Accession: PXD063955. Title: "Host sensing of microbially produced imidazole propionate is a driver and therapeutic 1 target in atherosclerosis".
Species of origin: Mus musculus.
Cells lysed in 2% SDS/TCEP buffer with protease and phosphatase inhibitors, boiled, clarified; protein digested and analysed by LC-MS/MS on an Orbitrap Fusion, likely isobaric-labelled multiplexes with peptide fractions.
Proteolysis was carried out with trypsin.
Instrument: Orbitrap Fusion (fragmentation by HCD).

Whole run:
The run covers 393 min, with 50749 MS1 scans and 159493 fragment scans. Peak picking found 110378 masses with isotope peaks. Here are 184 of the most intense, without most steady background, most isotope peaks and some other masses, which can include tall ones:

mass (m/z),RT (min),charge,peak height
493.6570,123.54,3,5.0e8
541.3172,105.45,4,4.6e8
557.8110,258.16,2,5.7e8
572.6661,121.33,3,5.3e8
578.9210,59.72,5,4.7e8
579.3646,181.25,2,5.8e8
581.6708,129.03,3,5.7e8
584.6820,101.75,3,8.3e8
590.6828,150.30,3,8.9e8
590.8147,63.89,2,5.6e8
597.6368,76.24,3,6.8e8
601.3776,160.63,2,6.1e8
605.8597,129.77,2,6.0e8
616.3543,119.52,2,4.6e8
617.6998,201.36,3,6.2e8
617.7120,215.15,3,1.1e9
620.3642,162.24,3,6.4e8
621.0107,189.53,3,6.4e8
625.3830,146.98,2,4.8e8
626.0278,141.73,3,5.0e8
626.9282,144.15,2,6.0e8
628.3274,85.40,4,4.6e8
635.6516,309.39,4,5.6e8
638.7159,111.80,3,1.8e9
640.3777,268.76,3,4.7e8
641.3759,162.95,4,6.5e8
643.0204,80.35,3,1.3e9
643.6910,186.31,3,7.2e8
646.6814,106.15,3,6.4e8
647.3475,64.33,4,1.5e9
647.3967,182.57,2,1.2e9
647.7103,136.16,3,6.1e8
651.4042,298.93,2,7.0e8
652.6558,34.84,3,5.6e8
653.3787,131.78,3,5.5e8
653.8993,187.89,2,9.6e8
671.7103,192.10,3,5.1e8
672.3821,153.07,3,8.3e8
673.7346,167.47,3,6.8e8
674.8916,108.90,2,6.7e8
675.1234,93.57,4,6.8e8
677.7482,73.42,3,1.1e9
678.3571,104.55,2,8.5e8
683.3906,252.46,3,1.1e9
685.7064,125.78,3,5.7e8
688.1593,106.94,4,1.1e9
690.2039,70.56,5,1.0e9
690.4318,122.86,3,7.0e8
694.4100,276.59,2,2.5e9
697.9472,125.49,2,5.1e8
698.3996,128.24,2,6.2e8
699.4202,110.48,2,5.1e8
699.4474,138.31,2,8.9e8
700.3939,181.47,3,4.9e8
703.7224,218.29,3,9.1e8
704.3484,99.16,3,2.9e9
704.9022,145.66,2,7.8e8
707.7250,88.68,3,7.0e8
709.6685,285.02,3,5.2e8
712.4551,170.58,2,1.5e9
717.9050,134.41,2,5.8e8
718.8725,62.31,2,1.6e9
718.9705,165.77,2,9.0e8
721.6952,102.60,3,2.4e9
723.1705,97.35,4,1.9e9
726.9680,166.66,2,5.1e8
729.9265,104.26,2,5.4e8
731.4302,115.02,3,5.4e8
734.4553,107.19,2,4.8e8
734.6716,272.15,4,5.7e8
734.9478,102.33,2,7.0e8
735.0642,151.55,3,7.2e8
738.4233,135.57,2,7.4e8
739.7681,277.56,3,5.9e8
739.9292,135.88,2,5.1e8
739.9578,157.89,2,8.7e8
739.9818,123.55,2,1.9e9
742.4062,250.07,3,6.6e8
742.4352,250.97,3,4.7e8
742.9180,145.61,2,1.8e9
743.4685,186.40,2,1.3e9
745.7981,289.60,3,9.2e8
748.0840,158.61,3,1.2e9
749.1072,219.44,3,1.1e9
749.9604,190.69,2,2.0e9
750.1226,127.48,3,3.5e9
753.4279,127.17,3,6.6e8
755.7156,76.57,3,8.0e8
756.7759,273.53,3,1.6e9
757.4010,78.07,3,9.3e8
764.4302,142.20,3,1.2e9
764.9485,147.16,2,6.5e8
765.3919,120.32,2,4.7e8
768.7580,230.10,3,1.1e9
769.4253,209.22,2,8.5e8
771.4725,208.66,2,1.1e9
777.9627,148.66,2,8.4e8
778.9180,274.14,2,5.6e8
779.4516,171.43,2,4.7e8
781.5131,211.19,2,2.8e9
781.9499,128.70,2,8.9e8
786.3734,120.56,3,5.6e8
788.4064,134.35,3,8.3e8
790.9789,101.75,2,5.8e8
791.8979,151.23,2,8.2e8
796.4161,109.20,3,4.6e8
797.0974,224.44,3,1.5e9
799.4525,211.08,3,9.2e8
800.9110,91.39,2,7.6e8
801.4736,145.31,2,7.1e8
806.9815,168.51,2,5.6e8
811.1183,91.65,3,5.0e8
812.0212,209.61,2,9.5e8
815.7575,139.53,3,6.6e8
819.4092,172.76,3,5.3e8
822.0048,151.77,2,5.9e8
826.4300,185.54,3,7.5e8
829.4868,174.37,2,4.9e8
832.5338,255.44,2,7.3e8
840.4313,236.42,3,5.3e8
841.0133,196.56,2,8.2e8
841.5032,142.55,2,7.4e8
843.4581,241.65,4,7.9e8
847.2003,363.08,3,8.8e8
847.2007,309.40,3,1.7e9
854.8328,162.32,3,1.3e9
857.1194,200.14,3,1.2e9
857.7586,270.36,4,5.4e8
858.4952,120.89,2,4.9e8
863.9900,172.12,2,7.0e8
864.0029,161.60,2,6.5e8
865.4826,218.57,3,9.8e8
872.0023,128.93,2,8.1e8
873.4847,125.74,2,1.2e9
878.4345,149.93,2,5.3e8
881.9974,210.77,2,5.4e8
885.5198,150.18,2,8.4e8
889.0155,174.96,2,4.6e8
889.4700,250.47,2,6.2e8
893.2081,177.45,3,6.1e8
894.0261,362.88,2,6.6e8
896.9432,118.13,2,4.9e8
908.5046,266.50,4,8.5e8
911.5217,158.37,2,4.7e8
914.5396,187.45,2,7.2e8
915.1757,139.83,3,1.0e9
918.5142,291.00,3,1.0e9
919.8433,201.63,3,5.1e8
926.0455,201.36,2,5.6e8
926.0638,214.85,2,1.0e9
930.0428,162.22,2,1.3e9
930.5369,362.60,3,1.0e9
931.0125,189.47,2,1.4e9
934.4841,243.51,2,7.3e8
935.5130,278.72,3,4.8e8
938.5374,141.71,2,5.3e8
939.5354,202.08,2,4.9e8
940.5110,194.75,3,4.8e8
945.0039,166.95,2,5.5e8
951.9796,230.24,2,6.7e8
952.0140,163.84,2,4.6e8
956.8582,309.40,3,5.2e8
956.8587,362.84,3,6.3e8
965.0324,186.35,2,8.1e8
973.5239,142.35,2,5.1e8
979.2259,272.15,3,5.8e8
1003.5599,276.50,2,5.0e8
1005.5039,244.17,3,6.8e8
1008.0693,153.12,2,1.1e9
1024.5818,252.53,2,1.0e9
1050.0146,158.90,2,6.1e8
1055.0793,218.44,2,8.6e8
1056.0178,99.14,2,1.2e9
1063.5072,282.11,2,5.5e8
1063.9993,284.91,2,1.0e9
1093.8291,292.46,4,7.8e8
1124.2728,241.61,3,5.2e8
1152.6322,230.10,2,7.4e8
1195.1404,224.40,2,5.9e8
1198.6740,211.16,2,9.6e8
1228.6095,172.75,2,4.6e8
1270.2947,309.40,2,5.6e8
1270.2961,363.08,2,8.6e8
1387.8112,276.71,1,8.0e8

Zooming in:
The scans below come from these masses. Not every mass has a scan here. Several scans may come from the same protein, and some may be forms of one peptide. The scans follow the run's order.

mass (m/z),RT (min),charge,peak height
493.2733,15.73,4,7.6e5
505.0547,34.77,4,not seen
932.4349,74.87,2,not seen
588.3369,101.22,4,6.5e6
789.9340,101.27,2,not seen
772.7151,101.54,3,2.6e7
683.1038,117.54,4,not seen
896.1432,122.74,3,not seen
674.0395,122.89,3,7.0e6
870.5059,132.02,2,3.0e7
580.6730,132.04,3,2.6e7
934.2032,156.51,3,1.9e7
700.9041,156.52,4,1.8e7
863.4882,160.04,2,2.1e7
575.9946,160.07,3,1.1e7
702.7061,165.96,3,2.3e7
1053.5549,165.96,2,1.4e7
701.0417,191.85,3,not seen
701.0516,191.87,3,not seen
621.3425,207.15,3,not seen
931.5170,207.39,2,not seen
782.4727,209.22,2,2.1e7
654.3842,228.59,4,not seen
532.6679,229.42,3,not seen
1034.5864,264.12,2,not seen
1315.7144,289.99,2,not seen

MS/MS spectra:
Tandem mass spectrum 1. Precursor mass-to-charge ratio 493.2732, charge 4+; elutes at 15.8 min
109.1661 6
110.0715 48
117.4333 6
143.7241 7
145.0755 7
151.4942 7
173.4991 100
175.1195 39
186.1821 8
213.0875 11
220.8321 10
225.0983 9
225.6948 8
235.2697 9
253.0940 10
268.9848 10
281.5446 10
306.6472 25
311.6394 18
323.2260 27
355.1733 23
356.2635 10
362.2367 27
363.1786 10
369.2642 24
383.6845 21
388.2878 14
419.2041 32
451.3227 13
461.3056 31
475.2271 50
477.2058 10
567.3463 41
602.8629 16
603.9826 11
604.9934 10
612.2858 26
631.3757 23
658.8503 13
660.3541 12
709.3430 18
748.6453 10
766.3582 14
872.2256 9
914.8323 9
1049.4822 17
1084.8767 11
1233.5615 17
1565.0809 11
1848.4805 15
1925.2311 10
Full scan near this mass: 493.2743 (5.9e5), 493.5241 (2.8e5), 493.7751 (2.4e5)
Assignments:
- 175.12: y1
- 475.23: y4
- 612.29: y5
- 306.65: y5²⁺
- 709.34: y6
- 355.17: y6²⁺
- 766.36: y7
- 383.68: y7²⁺
- 419.20: y8²⁺
- 1049.48: y10
- 1233.56: y12
- 369.26: b1²⁺
- 461.31: b3²⁺
- 567.35: b5²⁺
- 602.86: b6²⁺
- 631.38: b7²⁺
- 213.09: internal PD
- 363.18: internal AGPH
- 110.07: immonium H
Best match: (+304.21)-K(+304.21)PSPDAGPHGQDR (high)
Protein: Reticulocalbin-3 (Rcn3, Q8BH97)

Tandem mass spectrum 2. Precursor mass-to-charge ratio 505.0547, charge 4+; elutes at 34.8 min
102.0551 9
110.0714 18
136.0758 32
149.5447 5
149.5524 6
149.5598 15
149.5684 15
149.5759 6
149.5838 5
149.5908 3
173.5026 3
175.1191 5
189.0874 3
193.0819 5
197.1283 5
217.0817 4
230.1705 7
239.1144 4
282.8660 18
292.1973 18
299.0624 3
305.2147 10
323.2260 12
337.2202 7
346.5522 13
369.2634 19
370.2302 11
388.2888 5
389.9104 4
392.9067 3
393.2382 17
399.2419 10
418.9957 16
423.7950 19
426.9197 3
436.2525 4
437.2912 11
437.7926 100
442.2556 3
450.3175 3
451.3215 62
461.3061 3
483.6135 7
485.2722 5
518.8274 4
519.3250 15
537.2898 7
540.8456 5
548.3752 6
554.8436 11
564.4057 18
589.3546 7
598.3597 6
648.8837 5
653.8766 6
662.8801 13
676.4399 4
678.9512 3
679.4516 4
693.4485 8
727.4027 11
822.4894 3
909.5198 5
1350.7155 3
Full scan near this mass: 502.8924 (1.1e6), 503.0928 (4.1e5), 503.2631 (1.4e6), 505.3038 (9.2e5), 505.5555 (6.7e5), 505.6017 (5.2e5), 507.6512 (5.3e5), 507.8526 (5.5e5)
Assignments:
- 451.32: y1
- 564.41: y2
- 693.45: y3
- 822.49: y4
- 909.52: y5
- 369.26: b1²⁺
- 437.79: b2²⁺
- 292.20: b2³⁺
- 519.33: b3²⁺
- 346.55: b3³⁺
- 554.84: b4²⁺
- 370.23: b4³⁺
- 598.36: b5²⁺
- 399.24: b5³⁺
- 662.88: b6²⁺
- 442.26: b6³⁺
- 727.40: b7²⁺
- 485.27: b7³⁺
- 589.35: b5-H2O²⁺
- 653.88: b6-H2O²⁺
- 189.09: internal SE-CO
- 217.08: internal SE
- 102.06: immonium E
- 110.07: immonium H
- 136.08: immonium Y
- 305.21: tag ion
Best match: (+304.21)-K(+304.21)HYASEEIK(+304.21) (high)
Protein: Spectrin beta chain, non-erythrocytic 1 (Sptbn1, Q62261)

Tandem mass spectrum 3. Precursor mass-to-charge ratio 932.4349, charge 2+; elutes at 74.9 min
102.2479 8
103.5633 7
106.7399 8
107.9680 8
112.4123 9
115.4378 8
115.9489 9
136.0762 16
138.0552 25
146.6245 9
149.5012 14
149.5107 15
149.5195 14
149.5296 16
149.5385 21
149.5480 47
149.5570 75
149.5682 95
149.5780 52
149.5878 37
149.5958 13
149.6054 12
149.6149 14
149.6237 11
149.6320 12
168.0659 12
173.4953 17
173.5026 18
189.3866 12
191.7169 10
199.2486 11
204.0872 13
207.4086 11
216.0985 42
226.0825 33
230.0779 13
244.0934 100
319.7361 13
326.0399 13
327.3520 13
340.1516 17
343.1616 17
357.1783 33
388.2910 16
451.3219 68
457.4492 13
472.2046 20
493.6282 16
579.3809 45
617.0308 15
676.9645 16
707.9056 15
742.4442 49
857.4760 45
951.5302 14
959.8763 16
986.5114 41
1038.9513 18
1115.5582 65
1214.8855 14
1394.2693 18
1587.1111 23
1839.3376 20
Assignments:
- 451.32: y1
- 579.38: y2
- 742.44: y3
- 857.48: y4
- 986.51: y5
- 1115.56: y6
- 244.09: b2
- 357.18: b3
- 472.20: b4
- 226.08: b2-H2O
- 340.15: b3-NH3
- 216.10: a2
- 343.16: internal IDN
- 136.08: immonium Y
Best match: NEIDNYEEDYQK(+304.21) (high)
Protein: Spectrin beta chain, non-erythrocytic 1 (Sptbn1, Q62261)

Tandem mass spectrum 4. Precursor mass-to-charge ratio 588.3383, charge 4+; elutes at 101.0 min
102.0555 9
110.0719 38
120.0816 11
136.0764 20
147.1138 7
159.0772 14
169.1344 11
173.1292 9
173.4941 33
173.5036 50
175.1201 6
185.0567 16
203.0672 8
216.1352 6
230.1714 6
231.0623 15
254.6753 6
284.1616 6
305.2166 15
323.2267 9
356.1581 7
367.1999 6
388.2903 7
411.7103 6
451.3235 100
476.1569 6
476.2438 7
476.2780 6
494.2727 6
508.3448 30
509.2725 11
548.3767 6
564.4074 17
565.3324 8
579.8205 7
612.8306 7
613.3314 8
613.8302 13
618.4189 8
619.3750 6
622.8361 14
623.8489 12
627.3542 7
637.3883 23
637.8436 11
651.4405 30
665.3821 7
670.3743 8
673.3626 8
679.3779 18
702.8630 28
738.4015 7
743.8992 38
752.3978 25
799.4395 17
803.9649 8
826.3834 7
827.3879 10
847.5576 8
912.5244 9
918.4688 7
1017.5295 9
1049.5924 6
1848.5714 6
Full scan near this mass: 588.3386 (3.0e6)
Assignments:
- 451.32: y1
- 564.41: y2
- 651.44: y3
- 847.56: y5
- 702.86: b11²⁺
- 752.40: b12²⁺
- 284.16: internal PVS
- 102.06: immonium E
- 110.07: immonium H
- 136.08: immonium Y
- 305.22: tag ion
Best match: (+304.21)-SAASGIPYHSEVPVSLK(+304.21) (medium); else (+304.21)-VSHVSTGGGASLELLEGK(+304.21) via the M+1 peak (very low)
The fragments do not clearly separate these candidates.
Protein: Spectrin beta chain, non-erythrocytic 1 (Sptbn1, Q62261), if the peptide is right

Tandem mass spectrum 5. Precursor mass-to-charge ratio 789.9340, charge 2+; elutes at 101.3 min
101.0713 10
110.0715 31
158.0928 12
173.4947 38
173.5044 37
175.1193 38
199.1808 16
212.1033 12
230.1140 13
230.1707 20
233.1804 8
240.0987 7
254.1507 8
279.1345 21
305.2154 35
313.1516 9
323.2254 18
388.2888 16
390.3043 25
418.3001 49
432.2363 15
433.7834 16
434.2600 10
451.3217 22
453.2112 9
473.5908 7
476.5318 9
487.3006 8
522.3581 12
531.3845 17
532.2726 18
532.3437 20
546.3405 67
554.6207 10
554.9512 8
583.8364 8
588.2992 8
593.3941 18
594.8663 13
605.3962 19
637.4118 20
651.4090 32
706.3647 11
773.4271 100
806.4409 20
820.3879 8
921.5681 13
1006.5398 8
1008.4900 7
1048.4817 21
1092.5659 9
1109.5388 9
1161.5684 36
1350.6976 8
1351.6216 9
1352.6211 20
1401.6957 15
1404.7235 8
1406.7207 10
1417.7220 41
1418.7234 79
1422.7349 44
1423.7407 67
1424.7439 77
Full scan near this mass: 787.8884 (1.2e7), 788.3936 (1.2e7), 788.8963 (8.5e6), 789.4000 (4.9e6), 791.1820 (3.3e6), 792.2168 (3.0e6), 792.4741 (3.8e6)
Assignments:
- 175.12: y1
- 487.30: y4
- 773.43: y8
- 1048.48: y10
- 1161.57: y11
- 418.30: b1
- 531.38: b2
- 806.44: b4
- 1092.57: b8
- 158.09: y1-NH3
- 390.30: a1
- 212.10: internal AAS-H2O
- 230.11: internal AAS
- 101.07: immonium Q
- 305.22: tag ion
Best match: (+304.21)-IIC(+57.02)DGAASIQAR (fairly high)
Protein: Interferon-related developmental regulator 1 (Ifrd1, P19182)

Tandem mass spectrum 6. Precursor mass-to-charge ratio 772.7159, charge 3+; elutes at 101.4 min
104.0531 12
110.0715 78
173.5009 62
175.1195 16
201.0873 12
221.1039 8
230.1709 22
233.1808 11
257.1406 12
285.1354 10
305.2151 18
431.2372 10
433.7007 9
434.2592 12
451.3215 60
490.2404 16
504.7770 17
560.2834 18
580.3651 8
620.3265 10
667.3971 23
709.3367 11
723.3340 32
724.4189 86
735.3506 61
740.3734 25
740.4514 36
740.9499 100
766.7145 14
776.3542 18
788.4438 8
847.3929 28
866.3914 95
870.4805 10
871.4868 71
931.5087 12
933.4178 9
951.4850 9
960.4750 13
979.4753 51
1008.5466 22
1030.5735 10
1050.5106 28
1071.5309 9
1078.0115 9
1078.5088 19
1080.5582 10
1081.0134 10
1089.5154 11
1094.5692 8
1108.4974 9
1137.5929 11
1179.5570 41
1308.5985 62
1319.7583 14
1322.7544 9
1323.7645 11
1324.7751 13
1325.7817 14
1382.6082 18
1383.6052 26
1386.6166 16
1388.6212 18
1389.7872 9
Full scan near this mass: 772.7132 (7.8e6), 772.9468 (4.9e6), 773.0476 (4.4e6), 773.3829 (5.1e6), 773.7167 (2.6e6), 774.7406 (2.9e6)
Assignments:
- 451.32: y1
- 580.37: y2
- 667.40: y3
- 724.42: y4
- 871.49: y5
- 1008.55: y6
- 504.78: y6²⁺
- 1137.59: y7
- 434.26: b1
- 620.33: b3
- 735.35: b4
- 866.39: b5
- 979.48: b6
- 1050.51: b7
- 1179.56: b8
- 1308.60: b9
- 723.33: b10²⁺
- 933.42: b14²⁺
- 951.49: a6
- 766.71: precursor-H2O³⁺
- 201.09: internal AE
- 257.14: internal HF-CO
- 285.14: internal HF
- 104.05: immonium M
- 110.07: immonium H
- 305.22: tag ion
Best match: (+304.21)-EGEDMIAEEHFGSEK(+304.21) (high)
Protein: Spectrin beta chain, non-erythrocytic 1 (Sptbn1, Q62261)

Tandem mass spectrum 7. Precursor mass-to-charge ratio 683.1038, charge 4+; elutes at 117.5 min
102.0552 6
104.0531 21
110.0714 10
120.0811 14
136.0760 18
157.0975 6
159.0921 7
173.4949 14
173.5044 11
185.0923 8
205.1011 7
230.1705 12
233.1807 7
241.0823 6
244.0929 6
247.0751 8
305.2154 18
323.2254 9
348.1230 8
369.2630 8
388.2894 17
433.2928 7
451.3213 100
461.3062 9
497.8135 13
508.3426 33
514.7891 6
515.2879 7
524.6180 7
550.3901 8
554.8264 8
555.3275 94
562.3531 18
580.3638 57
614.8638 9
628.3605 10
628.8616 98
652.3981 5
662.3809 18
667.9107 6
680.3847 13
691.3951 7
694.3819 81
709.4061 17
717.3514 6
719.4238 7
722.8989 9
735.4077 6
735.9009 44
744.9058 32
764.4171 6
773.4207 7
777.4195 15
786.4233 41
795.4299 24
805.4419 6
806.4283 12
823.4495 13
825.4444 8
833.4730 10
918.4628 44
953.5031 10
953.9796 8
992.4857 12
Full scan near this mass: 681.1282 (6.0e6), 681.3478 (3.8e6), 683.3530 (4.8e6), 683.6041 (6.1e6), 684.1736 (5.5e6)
Assignments:
- 451.32: y1
- 580.36: y2
- 709.41: y3
- 823.45: y4
- 369.26: b1²⁺
- 433.29: b2²⁺
- 497.81: b3²⁺
- 555.33: b4²⁺
- 628.86: b5²⁺
- 694.38: b6²⁺
- 744.91: b7²⁺
- 795.43: b8²⁺
- 918.46: b10²⁺
- 953.98: b11²⁺
- 562.35: y2-H2O
- 691.40: y3-H2O
- 805.44: y4-H2O
- 806.43: y4-NH3
- 992.49: y6-NH3
- 735.90: b7-H2O²⁺
- 786.42: b8-H2O²⁺
- 244.09: internal NE
- 247.08: internal MD
- 348.12: internal TMD
- 102.06: immonium E
- 104.05: immonium M
- 120.08: immonium F
- 305.22: tag ion
Best match: (+304.21)-K(+304.21)QEDFMTTMDANEEK(+304.21) (high)
Protein: Spectrin beta chain, non-erythrocytic 1 (Sptbn1, Q62261)

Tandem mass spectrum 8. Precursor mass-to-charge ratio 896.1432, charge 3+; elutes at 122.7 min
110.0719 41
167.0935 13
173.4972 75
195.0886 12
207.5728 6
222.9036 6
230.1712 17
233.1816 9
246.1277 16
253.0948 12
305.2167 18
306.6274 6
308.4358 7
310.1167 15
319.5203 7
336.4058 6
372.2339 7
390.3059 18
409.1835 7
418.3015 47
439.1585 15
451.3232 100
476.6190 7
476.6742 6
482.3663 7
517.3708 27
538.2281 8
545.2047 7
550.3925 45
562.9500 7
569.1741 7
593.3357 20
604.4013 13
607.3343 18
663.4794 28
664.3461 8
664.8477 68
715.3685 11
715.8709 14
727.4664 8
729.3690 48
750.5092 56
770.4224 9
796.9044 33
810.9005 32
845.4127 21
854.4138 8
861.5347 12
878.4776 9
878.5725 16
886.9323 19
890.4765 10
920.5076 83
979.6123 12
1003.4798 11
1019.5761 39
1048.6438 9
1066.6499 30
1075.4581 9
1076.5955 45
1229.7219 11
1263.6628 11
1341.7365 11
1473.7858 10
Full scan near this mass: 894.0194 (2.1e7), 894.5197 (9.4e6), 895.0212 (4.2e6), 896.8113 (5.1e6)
Assignments:
- 451.32: y1
- 550.39: y2
- 663.48: y3
- 750.51: y4
- 878.57: y5
- 979.61: y6
- 1066.65: y7
- 1229.72: y8
- 1473.79: y10
- 418.30: b1
- 517.37: b2
- 604.40: b3
- 920.51: b6
- 1019.58: b7
- 1076.60: b8
- 607.33: b9²⁺
- 664.85: b10²⁺
- 729.37: b11²⁺
- 810.90: b12²⁺
- 854.41: b13²⁺
- 861.53: y5-NH3
- 1048.64: y7-H2O
- 1341.74: y9-NH3
- 845.41: b13-H2O²⁺
- 1003.48: b16-H2O²⁺
- 390.31: a1
- 890.48: precursor-NH3³⁺
- 167.09: internal GH-CO
- 195.09: internal GH
- 253.09: internal HD
- 310.12: internal GHD
- 409.18: internal DVGH
- 439.16: internal GHDE
- 545.20: internal HDEY
- 110.07: immonium H
- 305.22: tag ion
Best match: (+304.21)-IVSSNDVGHDEYSTQSLVK(+304.21) (high)
Protein: Spectrin beta chain, non-erythrocytic 1 (Sptbn1, Q62261)

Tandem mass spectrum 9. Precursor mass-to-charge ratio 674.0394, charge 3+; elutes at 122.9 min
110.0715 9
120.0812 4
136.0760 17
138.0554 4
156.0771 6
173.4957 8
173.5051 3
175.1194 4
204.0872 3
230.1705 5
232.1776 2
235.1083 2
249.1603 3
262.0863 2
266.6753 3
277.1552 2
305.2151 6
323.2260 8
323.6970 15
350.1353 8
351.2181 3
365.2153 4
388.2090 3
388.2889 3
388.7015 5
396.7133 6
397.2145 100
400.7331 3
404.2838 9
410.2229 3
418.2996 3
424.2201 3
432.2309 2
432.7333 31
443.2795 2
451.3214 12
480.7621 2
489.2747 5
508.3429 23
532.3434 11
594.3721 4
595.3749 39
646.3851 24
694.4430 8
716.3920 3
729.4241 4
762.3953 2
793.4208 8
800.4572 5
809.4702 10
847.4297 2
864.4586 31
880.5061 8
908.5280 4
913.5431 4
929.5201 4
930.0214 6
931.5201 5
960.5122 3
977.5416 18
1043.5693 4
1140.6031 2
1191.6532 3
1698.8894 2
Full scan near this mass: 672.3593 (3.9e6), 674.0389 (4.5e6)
Assignments:
- 451.32: y1
- 508.34: y2
- 595.37: y3
- 694.44: y4
- 809.47: y5
- 880.51: y6
- 1043.57: y7
- 404.28: b1
- 532.34: b2
- 646.39: b3
- 793.42: b4
- 864.46: b5
- 977.54: b6
- 1140.60: b7
- 729.42: b4-CH4SO
- 800.46: b5-CH4SO
- 847.43: b5-NH3
- 913.54: b6-CH4SO
- 960.51: b6-NH3
- 235.11: internal YA
- 249.16: internal LY-CO
- 262.09: internal NM(+15.99)
- 277.16: internal LY
- 350.14: internal YAD
- 136.08: immonium Y
- 305.22: tag ion
Best match: (+304.21)-VQNM(+15.99)ALYADVSGK(+304.21) (high)
Protein: Translocon-associated protein subunit delta (Ssr4, Q62186)

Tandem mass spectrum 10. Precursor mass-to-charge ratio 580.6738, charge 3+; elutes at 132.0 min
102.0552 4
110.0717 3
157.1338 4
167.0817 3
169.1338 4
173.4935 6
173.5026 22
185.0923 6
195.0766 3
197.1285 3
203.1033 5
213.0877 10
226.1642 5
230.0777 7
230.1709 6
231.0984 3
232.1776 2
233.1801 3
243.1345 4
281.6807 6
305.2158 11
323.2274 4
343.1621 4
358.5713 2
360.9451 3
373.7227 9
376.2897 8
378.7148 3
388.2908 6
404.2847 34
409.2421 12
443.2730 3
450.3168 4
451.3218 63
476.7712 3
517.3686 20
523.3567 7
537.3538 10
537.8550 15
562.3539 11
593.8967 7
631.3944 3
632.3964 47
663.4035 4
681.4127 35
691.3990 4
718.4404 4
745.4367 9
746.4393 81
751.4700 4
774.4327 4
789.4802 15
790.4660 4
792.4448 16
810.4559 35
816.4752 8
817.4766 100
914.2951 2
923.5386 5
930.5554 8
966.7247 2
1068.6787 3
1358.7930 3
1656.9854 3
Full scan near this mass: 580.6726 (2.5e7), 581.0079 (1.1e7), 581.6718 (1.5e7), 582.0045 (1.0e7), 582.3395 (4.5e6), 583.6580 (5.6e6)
Assignments:
- 451.32: y1
- 226.16: y1²⁺
- 681.41: y3
- 810.46: y4
- 923.54: y5
- 404.28: b1
- 517.37: b2
- 632.40: b3
- 746.44: b4
- 817.48: b5
- 930.56: b6
- 562.35: y2-H2O
- 281.68: y2-H2O²⁺
- 663.40: y3-H2O
- 792.44: y4-H2O
- 376.29: a1
- 718.44: a4
- 789.48: a5
- 203.10: internal ET-CO
- 213.09: internal ET-H2O
- 230.08: internal DN
- 231.10: internal ET
- 243.13: internal IE
- 343.16: internal LDN
- 102.06: immonium E
- 305.22: tag ion
Best match: (+304.21)-VLDNAIETEK(+304.21) (high)
Protein: Spectrin beta chain, non-erythrocytic 1 (Sptbn1, Q62261)

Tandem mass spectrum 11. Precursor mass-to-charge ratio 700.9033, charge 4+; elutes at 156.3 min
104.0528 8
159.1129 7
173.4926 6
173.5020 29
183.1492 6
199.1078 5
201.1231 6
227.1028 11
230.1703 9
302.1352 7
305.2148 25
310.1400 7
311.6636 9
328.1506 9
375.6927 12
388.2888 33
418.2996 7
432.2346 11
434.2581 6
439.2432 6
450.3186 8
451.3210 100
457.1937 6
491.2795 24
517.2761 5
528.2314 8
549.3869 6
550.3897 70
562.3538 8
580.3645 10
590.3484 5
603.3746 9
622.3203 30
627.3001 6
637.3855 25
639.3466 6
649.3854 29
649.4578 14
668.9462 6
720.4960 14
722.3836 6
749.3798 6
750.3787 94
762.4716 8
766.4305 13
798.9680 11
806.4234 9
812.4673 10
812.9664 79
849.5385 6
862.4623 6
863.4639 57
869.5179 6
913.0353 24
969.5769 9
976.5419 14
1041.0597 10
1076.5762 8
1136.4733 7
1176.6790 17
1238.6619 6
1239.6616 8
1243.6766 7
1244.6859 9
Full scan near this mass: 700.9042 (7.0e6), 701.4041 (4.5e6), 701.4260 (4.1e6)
Assignments:
- 451.32: y1
- 550.39: y2
- 649.46: y3
- 720.50: y4
- 849.54: y5
- 1176.68: y8
- 869.52: y10²⁺
- 913.04: y11²⁺
- 969.58: y12²⁺
- 434.26: b1
- 491.28: b2
- 622.32: b3
- 750.38: b4
- 863.46: b5
- 976.54: b6
- 812.97: b9²⁺
- 1041.06: b13²⁺
- 1076.58: b14²⁺
- 722.38: a4
- 199.11: internal PE-CO
- 201.12: internal IS
- 227.10: internal PE
- 302.14: internal TEA
- 310.14: internal PET-H2O
- 328.15: internal PET
- 457.19: internal PETE
- 528.23: internal PETEA
- 562.35: internal EK(+304.21)
- 627.30: internal PETEAV
- 649.39: internal SEK(+304.21)
- 762.47: internal ISEK(+304.21)
- 104.05: immonium M
- 305.21: tag ion
Best match: (+304.21)-EGMQLISEK(+304.21)PETEAVVK(+304.21) (high)
Protein: Spectrin beta chain, non-erythrocytic 1 (Sptbn1, Q62261)

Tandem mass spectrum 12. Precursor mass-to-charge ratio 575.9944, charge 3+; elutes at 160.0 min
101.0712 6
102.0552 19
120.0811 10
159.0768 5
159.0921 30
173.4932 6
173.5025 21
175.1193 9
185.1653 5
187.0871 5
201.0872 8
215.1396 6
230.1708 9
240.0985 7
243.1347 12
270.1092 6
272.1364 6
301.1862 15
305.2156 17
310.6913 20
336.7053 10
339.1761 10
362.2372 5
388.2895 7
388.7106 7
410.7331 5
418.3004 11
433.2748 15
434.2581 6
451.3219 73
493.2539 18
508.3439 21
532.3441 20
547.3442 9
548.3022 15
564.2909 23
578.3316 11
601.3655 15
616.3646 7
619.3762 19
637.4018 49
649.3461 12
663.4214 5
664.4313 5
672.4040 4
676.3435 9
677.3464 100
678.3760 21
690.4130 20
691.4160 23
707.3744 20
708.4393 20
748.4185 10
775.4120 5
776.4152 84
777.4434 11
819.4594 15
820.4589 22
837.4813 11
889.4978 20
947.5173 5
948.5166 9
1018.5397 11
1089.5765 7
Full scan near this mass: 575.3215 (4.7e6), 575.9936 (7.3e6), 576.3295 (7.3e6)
Assignments:
- 451.32: y1
- 637.40: y2
- 708.44: y3
- 837.48: y4
- 434.26: b1
- 548.30: b2
- 677.35: b3
- 776.42: b4
- 889.50: b5
- 1018.54: b6
- 1089.58: b7
- 310.69: y2-NH3²⁺
- 691.42: y3-NH3
- 820.46: y4-NH3
- 410.73: y4-NH3²⁺
- 649.35: a3
- 748.42: a4
- 201.09: internal EA
- 215.14: internal LE-CO
- 243.13: internal LE
- 102.06: immonium E
- 159.09: immonium W
- 305.22: tag ion
Best match: (+304.21)-ENEVLEAWK(+304.21) (high)
Protein: Spectrin beta chain, non-erythrocytic 1 (Sptbn1, Q62261)
Another precursor seems to contribute: (+304.21)-GAVSAEQVIAGFNR [z=3] - y1 175.12, b2 433.27, y4 493.25, b3 532.34, y5 564.29, b4 619.38, b5 690.41, b6 819.46, b7 947.52

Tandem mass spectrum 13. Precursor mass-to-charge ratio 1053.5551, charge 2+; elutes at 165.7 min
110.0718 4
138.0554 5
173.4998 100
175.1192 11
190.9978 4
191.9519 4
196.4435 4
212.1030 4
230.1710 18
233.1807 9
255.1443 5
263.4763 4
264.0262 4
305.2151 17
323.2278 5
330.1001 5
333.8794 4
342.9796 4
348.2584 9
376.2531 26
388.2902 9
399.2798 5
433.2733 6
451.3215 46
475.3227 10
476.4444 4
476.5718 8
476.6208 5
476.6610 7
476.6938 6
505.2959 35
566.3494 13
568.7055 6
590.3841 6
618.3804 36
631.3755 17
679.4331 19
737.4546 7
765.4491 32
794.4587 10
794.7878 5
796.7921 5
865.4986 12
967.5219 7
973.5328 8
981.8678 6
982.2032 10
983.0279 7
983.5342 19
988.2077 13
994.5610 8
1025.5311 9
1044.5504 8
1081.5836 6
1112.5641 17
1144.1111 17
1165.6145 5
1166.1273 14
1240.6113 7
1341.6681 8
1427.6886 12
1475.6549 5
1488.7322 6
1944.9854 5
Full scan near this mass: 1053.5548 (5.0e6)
Assignments:
- 451.32: y1
- 566.35: y2
- 679.43: y3
- 794.46: y4
- 865.50: y5
- 1025.53: y6
- 1112.56: y7
- 1240.61: y8
- 1341.67: y9
- 1488.73: y10
- 376.25: b1
- 505.30: b2
- 618.38: b3
- 765.45: b4
- 994.56: b6
- 1081.58: b7
- 1427.69: b10
- 348.26: a1
- 590.38: a3
- 737.45: a4
- 1044.55: precursor-H2O²⁺
- 305.22: tag ion
Best match: (+304.21)-AELFTQSC(+57.02)ADLDK(+304.21) (high)
Protein: Spectrin beta chain, non-erythrocytic 1 (Sptbn1, Q62261)

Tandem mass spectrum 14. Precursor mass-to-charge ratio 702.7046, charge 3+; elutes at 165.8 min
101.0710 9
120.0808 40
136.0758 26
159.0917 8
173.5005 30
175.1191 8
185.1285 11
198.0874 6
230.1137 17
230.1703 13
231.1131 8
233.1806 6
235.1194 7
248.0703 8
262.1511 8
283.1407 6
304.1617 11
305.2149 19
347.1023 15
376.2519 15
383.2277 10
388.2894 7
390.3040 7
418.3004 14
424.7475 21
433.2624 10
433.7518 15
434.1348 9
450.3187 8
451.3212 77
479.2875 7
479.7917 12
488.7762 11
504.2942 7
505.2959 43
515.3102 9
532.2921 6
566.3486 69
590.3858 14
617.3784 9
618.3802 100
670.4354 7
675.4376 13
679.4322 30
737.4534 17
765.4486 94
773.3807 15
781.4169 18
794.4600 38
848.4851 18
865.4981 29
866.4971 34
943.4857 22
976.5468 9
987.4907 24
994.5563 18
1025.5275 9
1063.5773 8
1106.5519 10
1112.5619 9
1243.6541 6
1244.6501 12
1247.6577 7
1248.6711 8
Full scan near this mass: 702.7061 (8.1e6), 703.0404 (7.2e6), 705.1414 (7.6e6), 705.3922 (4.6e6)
Same neutral mass as scan 13, in a different charge state and at about the same time. The peaks in common include that scan's b6, y1, y2, y3, y4, y5, y6 and y7.
Assignments:
- 451.32: y1
- 566.35: y2
- 679.43: y3
- 794.46: y4
- 865.50: y5
- 1025.53: y6
- 1112.56: y7
- 376.25: b1
- 505.30: b2
- 618.38: b3
- 765.45: b4
- 866.50: b5
- 994.56: b6
- 848.49: b5-H2O
- 976.55: b6-H2O
- 1063.58: b7-H2O
- 590.39: a3
- 737.45: a4
- 230.11: internal TQ
- 248.07: internal SC(+57.02)
- 347.10: internal C(+57.02)AD
- 434.13: internal SC(+57.02)AD
- 101.07: immonium Q
- 120.08: immonium F
- 305.21: tag ion
Best match: (+304.21)-AELFTQSC(+57.02)ADLDK(+304.21) (high)
Protein: Spectrin beta chain, non-erythrocytic 1 (Sptbn1, Q62261)

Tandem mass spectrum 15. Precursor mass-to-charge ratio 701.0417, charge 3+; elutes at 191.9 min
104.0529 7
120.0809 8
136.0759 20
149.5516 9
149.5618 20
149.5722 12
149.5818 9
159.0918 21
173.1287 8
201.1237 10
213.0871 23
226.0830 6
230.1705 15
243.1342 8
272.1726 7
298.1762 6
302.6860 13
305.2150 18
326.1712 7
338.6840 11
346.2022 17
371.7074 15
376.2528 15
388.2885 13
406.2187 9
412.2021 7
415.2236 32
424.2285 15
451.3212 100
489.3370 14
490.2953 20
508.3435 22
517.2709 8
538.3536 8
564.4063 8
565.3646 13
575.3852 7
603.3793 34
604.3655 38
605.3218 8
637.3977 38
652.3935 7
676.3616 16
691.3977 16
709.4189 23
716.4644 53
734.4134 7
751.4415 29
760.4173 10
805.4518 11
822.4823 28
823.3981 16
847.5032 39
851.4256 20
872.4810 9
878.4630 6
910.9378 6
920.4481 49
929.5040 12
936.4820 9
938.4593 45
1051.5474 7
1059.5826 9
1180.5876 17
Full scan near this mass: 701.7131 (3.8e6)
Assignments:
- 451.32: y1
- 637.40: y2
- 751.44: y3
- 822.48: y4
- 376.25: b1
- 489.34: b2
- 604.37: b3
- 691.40: b4
- 851.43: b5
- 938.46: b6
- 1051.55: b7
- 1180.59: b8
- 734.41: y3-NH3
- 805.45: y4-NH3
- 920.45: b6-H2O
- 173.13: internal SL-CO
- 201.12: internal SL
- 243.13: internal LE
- 159.09: immonium W
- 305.22: tag ion
Best match: (+304.21)-AIDSC(+57.02)SLEVANWK(+304.21) (fairly high)
Protein: Kinesin-like protein KIF22 (Kif22, Q3V300)

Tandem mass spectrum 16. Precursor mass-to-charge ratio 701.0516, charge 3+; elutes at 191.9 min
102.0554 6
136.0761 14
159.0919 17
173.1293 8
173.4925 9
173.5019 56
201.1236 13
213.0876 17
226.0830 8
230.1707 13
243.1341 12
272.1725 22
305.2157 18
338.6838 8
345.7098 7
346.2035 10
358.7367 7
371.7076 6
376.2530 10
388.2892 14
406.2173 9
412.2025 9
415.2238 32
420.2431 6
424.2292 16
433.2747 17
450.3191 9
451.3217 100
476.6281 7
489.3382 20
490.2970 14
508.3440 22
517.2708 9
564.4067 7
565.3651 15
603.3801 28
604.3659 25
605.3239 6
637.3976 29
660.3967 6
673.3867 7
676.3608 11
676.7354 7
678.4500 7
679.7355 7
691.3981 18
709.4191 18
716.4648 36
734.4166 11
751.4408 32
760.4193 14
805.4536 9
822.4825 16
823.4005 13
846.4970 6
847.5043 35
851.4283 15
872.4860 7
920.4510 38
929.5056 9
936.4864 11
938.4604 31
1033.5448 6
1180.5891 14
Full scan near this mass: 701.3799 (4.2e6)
Same precursor as scan 15 and at about the same time. The peaks in common include that scan's b4, b5, b6, b8, y1, y2, y3 and y4.
Assignments:
- 451.32: y1
- 637.40: y2
- 751.44: y3
- 822.48: y4
- 376.25: b1
- 489.34: b2
- 604.37: b3
- 691.40: b4
- 851.43: b5
- 938.46: b6
- 1180.59: b8
- 734.42: y3-NH3
- 805.45: y4-NH3
- 673.39: b4-H2O
- 920.45: b6-H2O
- 102.06: immonium E
- 159.09: immonium W
- 305.22: tag ion
Best match: (+304.21)-AIDSC(+57.02)SLEVANWK(+304.21) (fairly high)
Protein: Kinesin-like protein KIF22 (Kif22, Q3V300)

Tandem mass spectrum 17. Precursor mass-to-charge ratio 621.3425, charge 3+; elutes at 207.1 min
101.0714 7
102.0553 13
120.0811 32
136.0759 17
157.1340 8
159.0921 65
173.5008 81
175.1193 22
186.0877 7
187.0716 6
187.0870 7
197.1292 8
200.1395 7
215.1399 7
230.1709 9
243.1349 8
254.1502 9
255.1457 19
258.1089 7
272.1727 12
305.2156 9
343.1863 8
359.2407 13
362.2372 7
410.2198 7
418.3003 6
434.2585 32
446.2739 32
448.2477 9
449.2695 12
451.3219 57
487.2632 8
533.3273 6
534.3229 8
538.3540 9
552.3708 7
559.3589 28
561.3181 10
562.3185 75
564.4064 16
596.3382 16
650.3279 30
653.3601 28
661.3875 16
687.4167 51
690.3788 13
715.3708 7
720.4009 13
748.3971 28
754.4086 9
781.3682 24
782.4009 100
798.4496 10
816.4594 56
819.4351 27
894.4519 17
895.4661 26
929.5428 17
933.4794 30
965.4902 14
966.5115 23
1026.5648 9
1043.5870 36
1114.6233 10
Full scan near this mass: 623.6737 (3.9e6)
Assignments:
- 175.12: y1
- 359.24: y3
- 446.27: y4
- 559.36: y5
- 687.42: y6
- 816.46: y7
- 929.54: y8
- 1043.59: y9
- 1114.62: y10
- 434.26: b1
- 562.32: b2
- 748.40: b3
- 819.44: b4
- 933.48: b5
- 798.45: y7-H2O
- 1026.56: y9-NH3
- 534.32: a2
- 720.40: a3
- 186.09: internal AN
- 215.14: internal LE-CO
- 243.13: internal LE
- 258.11: internal EQ
- 101.07: immonium Q
- 102.06: immonium E
- 159.09: immonium W
- 305.22: tag ion
Best match: (+304.21)-EQWANLEQLSAIR (high)
Protein: Spectrin beta chain, non-erythrocytic 1 (Sptbn1, Q62261)
Another precursor seems to contribute: (+304.21)-GSFGELALMYNTPR [z=3] - y2 272.17, b2 449.27, y4 487.26, b3 596.34, y5 650.33, b4 653.36, y6 781.37, b5 782.40, y7 894.45, y8 965.49

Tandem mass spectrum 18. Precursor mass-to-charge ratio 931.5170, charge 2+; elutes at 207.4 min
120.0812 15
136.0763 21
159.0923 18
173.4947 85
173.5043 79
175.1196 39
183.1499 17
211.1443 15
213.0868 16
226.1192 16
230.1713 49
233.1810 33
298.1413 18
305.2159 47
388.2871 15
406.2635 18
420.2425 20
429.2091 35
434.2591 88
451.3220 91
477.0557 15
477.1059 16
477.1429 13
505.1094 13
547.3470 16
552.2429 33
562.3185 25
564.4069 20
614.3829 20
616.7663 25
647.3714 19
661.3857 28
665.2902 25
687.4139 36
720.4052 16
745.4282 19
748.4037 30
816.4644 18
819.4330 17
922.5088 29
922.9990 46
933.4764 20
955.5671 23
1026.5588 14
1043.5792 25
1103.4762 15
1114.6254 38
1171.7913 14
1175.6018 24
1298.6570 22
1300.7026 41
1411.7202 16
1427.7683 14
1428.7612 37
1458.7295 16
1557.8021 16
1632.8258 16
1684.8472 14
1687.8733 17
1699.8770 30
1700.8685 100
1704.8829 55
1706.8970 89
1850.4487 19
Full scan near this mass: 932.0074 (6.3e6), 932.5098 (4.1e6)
The same neutral mass as scan 17, at another charge and at about the same time. Shared peaks include scan 17's b3, b4, b5, y1, y6, y7, y9 and y10.
Assignments:
- 175.12: y1
- 687.41: y6
- 816.46: y7
- 1043.58: y9
- 1114.63: y10
- 1300.70: y11
- 1428.76: y12
- 434.26: b1
- 562.32: b2
- 748.40: b3
- 819.43: b4
- 933.48: b5
- 1175.60: b7
- 1026.56: y9-NH3
- 1411.72: y12-NH3
- 1557.80: b11-NH3
- 406.26: a1
- 720.41: a3
- 922.51: precursor-H2O²⁺
- 923.00: precursor-NH3²⁺
- 159.09: immonium W
- 305.22: tag ion
Best match: (+304.21)-EQWANLEQLSAIR (fairly high)
Protein: Spectrin beta chain, non-erythrocytic 1 (Sptbn1, Q62261)

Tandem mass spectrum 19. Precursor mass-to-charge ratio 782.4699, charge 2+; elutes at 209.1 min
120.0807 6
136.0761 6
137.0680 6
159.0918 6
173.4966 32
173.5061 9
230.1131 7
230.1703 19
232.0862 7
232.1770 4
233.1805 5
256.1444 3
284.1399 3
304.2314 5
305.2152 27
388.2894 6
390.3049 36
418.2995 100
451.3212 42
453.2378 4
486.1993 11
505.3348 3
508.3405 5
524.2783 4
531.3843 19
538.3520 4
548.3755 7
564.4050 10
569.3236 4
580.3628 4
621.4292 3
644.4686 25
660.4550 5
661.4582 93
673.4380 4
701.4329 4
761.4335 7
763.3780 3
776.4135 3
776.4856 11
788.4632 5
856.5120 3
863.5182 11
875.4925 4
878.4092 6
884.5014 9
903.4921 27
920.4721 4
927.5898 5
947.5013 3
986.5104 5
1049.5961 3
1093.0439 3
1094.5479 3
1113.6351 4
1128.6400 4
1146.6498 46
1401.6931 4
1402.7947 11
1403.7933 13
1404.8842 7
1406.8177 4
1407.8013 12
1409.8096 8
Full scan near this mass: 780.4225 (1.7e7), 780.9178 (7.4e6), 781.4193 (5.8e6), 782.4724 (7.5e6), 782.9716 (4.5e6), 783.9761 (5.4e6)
Assignments:
- 451.32: y1
- 564.41: y2
- 661.46: y3
- 776.49: y4
- 863.52: y5
- 1049.60: y6
- 1146.65: y7
- 418.30: b1
- 701.43: b3
- 788.46: b4
- 903.49: b5
- 1113.64: b7
- 1128.64: y7-H2O
- 390.30: a1
- 673.44: a3
- 875.49: a5
- 256.14: internal PW-CO
- 284.14: internal PW
- 486.20: internal PWSD
- 159.09: immonium W
- 305.22: tag ion
Best match: (+304.21)-LPWSDPLK(+304.21) (high)
Protein: tRNA (guanine(6)-N(2))-methyltransferase THUMP3 (Thumpd3, P97770)

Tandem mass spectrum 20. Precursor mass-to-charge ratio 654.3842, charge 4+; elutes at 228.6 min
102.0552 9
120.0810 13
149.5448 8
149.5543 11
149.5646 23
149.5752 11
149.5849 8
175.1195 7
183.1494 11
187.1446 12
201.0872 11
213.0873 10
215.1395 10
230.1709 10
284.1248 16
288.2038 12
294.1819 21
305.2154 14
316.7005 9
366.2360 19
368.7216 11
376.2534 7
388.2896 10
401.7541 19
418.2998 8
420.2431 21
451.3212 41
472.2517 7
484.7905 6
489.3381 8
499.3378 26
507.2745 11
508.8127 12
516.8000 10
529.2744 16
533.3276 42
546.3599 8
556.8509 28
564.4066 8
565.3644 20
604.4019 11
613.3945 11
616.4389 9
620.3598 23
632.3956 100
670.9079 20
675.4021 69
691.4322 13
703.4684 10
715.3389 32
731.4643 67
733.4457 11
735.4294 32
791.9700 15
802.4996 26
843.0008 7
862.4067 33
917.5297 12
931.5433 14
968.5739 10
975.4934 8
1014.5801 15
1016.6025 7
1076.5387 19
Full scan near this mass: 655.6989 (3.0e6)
Assignments:
- 451.32: y1
- 565.36: y2
- 499.34: y3²⁺
- 556.85: y4²⁺
- 613.39: y5²⁺
- 670.91: y6²⁺
- 735.43: y7²⁺
- 791.97: y8²⁺
- 420.24: b1
- 533.33: b2
- 632.40: b3
- 731.46: b4
- 802.50: b5
- 931.54: b6
- 1014.58: b7-H2O
- 604.40: a3
- 703.47: a4
- 187.14: internal TL-CO
- 201.09: internal AE
- 215.14: internal TL
- 102.06: immonium E
- 305.22: tag ion
Best match: (+304.21)-DIVVAETLEDLDK(+304.21)NK(+304.21) (high)
Protein: Reticulocalbin-3 (Rcn3, Q8BH97)
Another precursor seems to contribute: (+304.21)-ALGEPITLFGEGPAER [z=3] - y1 175.12, y4 472.25, b2 489.34, y5 529.27, b3 546.36, b4 675.40, y7 715.34, y8 862.41, y9 975.49, y10 1076.54

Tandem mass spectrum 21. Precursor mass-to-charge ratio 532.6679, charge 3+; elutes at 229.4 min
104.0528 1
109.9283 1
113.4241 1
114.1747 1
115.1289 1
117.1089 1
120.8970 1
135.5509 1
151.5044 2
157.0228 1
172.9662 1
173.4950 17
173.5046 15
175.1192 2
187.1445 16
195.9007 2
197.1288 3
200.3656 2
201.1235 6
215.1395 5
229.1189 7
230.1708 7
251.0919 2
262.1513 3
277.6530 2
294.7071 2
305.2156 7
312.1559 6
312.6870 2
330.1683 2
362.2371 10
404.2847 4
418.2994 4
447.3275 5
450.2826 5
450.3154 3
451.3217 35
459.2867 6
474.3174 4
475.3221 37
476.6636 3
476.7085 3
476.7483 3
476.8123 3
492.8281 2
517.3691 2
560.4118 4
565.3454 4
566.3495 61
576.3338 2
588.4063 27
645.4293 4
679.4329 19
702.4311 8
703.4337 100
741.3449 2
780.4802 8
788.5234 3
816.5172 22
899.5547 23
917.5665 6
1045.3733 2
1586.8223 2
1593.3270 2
Assignments:
- 451.32: y1
- 566.35: y2
- 679.43: y3
- 780.48: y4
- 362.24: b1
- 475.32: b2
- 588.41: b3
- 703.43: b4
- 816.52: b5
- 917.57: b6
- 899.55: b6-H2O
- 447.33: a2
- 560.41: a3
- 788.52: a5
- 187.14: internal LT-CO
- 197.13: internal LT-H2O
- 201.12: internal ID-CO
- 215.14: internal LT
- 229.12: internal ID
- 312.16: internal DLT-H2O
- 330.17: internal DLT
- 305.22: tag ion
Best match: (+304.21)-GLIDLTLDK(+304.21) (high)
Protein: Interferon-related developmental regulator 1 (Ifrd1, P19182)

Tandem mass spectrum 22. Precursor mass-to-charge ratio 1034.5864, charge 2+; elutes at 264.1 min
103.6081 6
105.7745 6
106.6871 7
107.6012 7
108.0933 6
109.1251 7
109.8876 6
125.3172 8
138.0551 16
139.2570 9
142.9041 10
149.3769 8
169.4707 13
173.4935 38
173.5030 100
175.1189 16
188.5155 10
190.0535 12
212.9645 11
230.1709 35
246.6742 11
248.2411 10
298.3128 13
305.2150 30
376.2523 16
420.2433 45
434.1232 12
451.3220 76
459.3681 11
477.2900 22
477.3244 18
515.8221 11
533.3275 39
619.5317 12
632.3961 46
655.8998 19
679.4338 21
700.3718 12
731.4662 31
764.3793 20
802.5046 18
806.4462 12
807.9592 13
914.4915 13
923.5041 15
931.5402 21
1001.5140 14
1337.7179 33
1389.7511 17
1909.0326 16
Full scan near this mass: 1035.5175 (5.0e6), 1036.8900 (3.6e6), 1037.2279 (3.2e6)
Relative to scan 20, this peptide measures about 546.35 Da lighter. Shared peaks include that scan's b1, b2, b3, b4, b5, b6 and y1.
Assignments:
- 451.32: y1
- 679.43: y3
- 923.50: y5
- 1337.72: y9
- 420.24: b1
- 533.33: b2
- 632.40: b3
- 731.47: b4
- 802.50: b5
- 931.54: b6
- 1389.75: b10
- 305.22: tag ion
Best match: (+304.21)-DIVVAETLEDLDK(+304.21) (high)
Protein: Reticulocalbin-3 (Rcn3, Q8BH97)

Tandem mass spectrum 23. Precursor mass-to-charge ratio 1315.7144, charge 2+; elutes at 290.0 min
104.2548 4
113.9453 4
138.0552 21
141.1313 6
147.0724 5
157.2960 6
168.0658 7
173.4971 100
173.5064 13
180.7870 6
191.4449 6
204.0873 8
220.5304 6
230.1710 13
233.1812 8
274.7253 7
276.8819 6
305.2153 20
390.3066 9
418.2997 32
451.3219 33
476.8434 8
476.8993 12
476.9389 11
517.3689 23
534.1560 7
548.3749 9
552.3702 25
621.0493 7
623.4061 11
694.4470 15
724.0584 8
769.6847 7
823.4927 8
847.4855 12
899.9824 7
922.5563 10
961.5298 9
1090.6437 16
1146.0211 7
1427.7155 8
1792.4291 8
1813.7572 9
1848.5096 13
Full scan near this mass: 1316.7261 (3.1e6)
Assignments:
- 451.32: y1
- 552.37: y2
- 623.41: y3
- 694.45: y4
- 823.49: y5
- 922.56: y6
- 1090.64: y8
- 418.30: b1
- 517.37: b2
- 847.49: b5
- 961.53: b6
- 1427.72: b10
- 390.31: a1
- 305.22: tag ion
Best match: (+304.21)-LVSQDNFGFDLPAVEAATK(+304.21) (high)
Protein: Spectrin beta chain, non-erythrocytic 1 (Sptbn1, Q62261)

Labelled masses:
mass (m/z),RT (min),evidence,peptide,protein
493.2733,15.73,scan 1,(+304.21)-K(+304.21)PSPDAGPHGQDR,Rcn3
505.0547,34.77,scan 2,(+304.21)-K(+304.21)HYASEEIK(+304.21),Sptbn1
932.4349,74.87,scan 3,NEIDNYEEDYQK(+304.21),Sptbn1
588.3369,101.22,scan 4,(+304.21)-SAASGIPYHSEVPVSLK(+304.21) (uncertain),"Sptbn1, if the peptide is right"
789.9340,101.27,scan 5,(+304.21)-IIC(+57.02)DGAASIQAR,Ifrd1
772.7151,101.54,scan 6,(+304.21)-EGEDMIAEEHFGSEK(+304.21),Sptbn1
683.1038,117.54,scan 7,(+304.21)-K(+304.21)QEDFMTTMDANEEK(+304.21),Sptbn1
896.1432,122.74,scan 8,(+304.21)-IVSSNDVGHDEYSTQSLVK(+304.21),Sptbn1
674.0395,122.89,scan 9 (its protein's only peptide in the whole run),(+304.21)-VQNM(+15.99)ALYADVSGK(+304.21),Ssr4 (rests on one peptide)
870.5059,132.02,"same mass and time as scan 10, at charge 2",(+304.21)-VLDNAIETEK(+304.21),Sptbn1
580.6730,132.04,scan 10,(+304.21)-VLDNAIETEK(+304.21),Sptbn1
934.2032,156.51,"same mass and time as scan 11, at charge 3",(+304.21)-EGMQLISEK(+304.21)PETEAVVK(+304.21),Sptbn1
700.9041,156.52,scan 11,(+304.21)-EGMQLISEK(+304.21)PETEAVVK(+304.21),Sptbn1
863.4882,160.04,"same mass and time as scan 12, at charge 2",(+304.21)-ENEVLEAWK(+304.21),Sptbn1
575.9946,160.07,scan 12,(+304.21)-ENEVLEAWK(+304.21),Sptbn1
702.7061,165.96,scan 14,(+304.21)-AELFTQSC(+57.02)ADLDK(+304.21),Sptbn1
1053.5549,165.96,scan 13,(+304.21)-AELFTQSC(+57.02)ADLDK(+304.21),Sptbn1
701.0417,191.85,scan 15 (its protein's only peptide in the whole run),(+304.21)-AIDSC(+57.02)SLEVANWK(+304.21),Kif22 (rests on one peptide)
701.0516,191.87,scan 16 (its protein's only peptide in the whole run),(+304.21)-AIDSC(+57.02)SLEVANWK(+304.21),Kif22 (rests on one peptide)
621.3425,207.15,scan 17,(+304.21)-EQWANLEQLSAIR,Sptbn1
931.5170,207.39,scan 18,(+304.21)-EQWANLEQLSAIR,Sptbn1
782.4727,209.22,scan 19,(+304.21)-LPWSDPLK(+304.21),Thumpd3
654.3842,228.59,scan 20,(+304.21)-DIVVAETLEDLDK(+304.21)NK(+304.21),Rcn3
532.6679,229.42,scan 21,(+304.21)-GLIDLTLDK(+304.21),Ifrd1
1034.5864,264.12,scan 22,(+304.21)-DIVVAETLEDLDK(+304.21),Rcn3
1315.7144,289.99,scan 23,(+304.21)-LVSQDNFGFDLPAVEAATK(+304.21),Sptbn1

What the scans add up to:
- Scans 1, 20 and 22: 3 peptides of Reticulocalbin-3 (Rcn3, Q8BH97). These scans cover residues 21-33 and 202-216 of its 328 residues.
- Scans 2, 3, 6, 7, 8, 10, 11, 12, 13, 14, 17, 18 and 23: 11 peptides of Spectrin beta chain, non-erythrocytic 1 (Sptbn1, Q62261). These scans cover residues 293-302, 444-462, 700-714, 724-736, 766-784, 1109-1120, 1210-1224, 1336-1352, 1382-1394, 1886-1894 and 1981-1989 of its 2363 residues. Scan 4 may belong here too.
- Scans 5 and 21: 2 peptides of Interferon-related developmental regulator 1 (Ifrd1, P19182). These scans cover residues 84-92 and 174-185 of its 449 residues.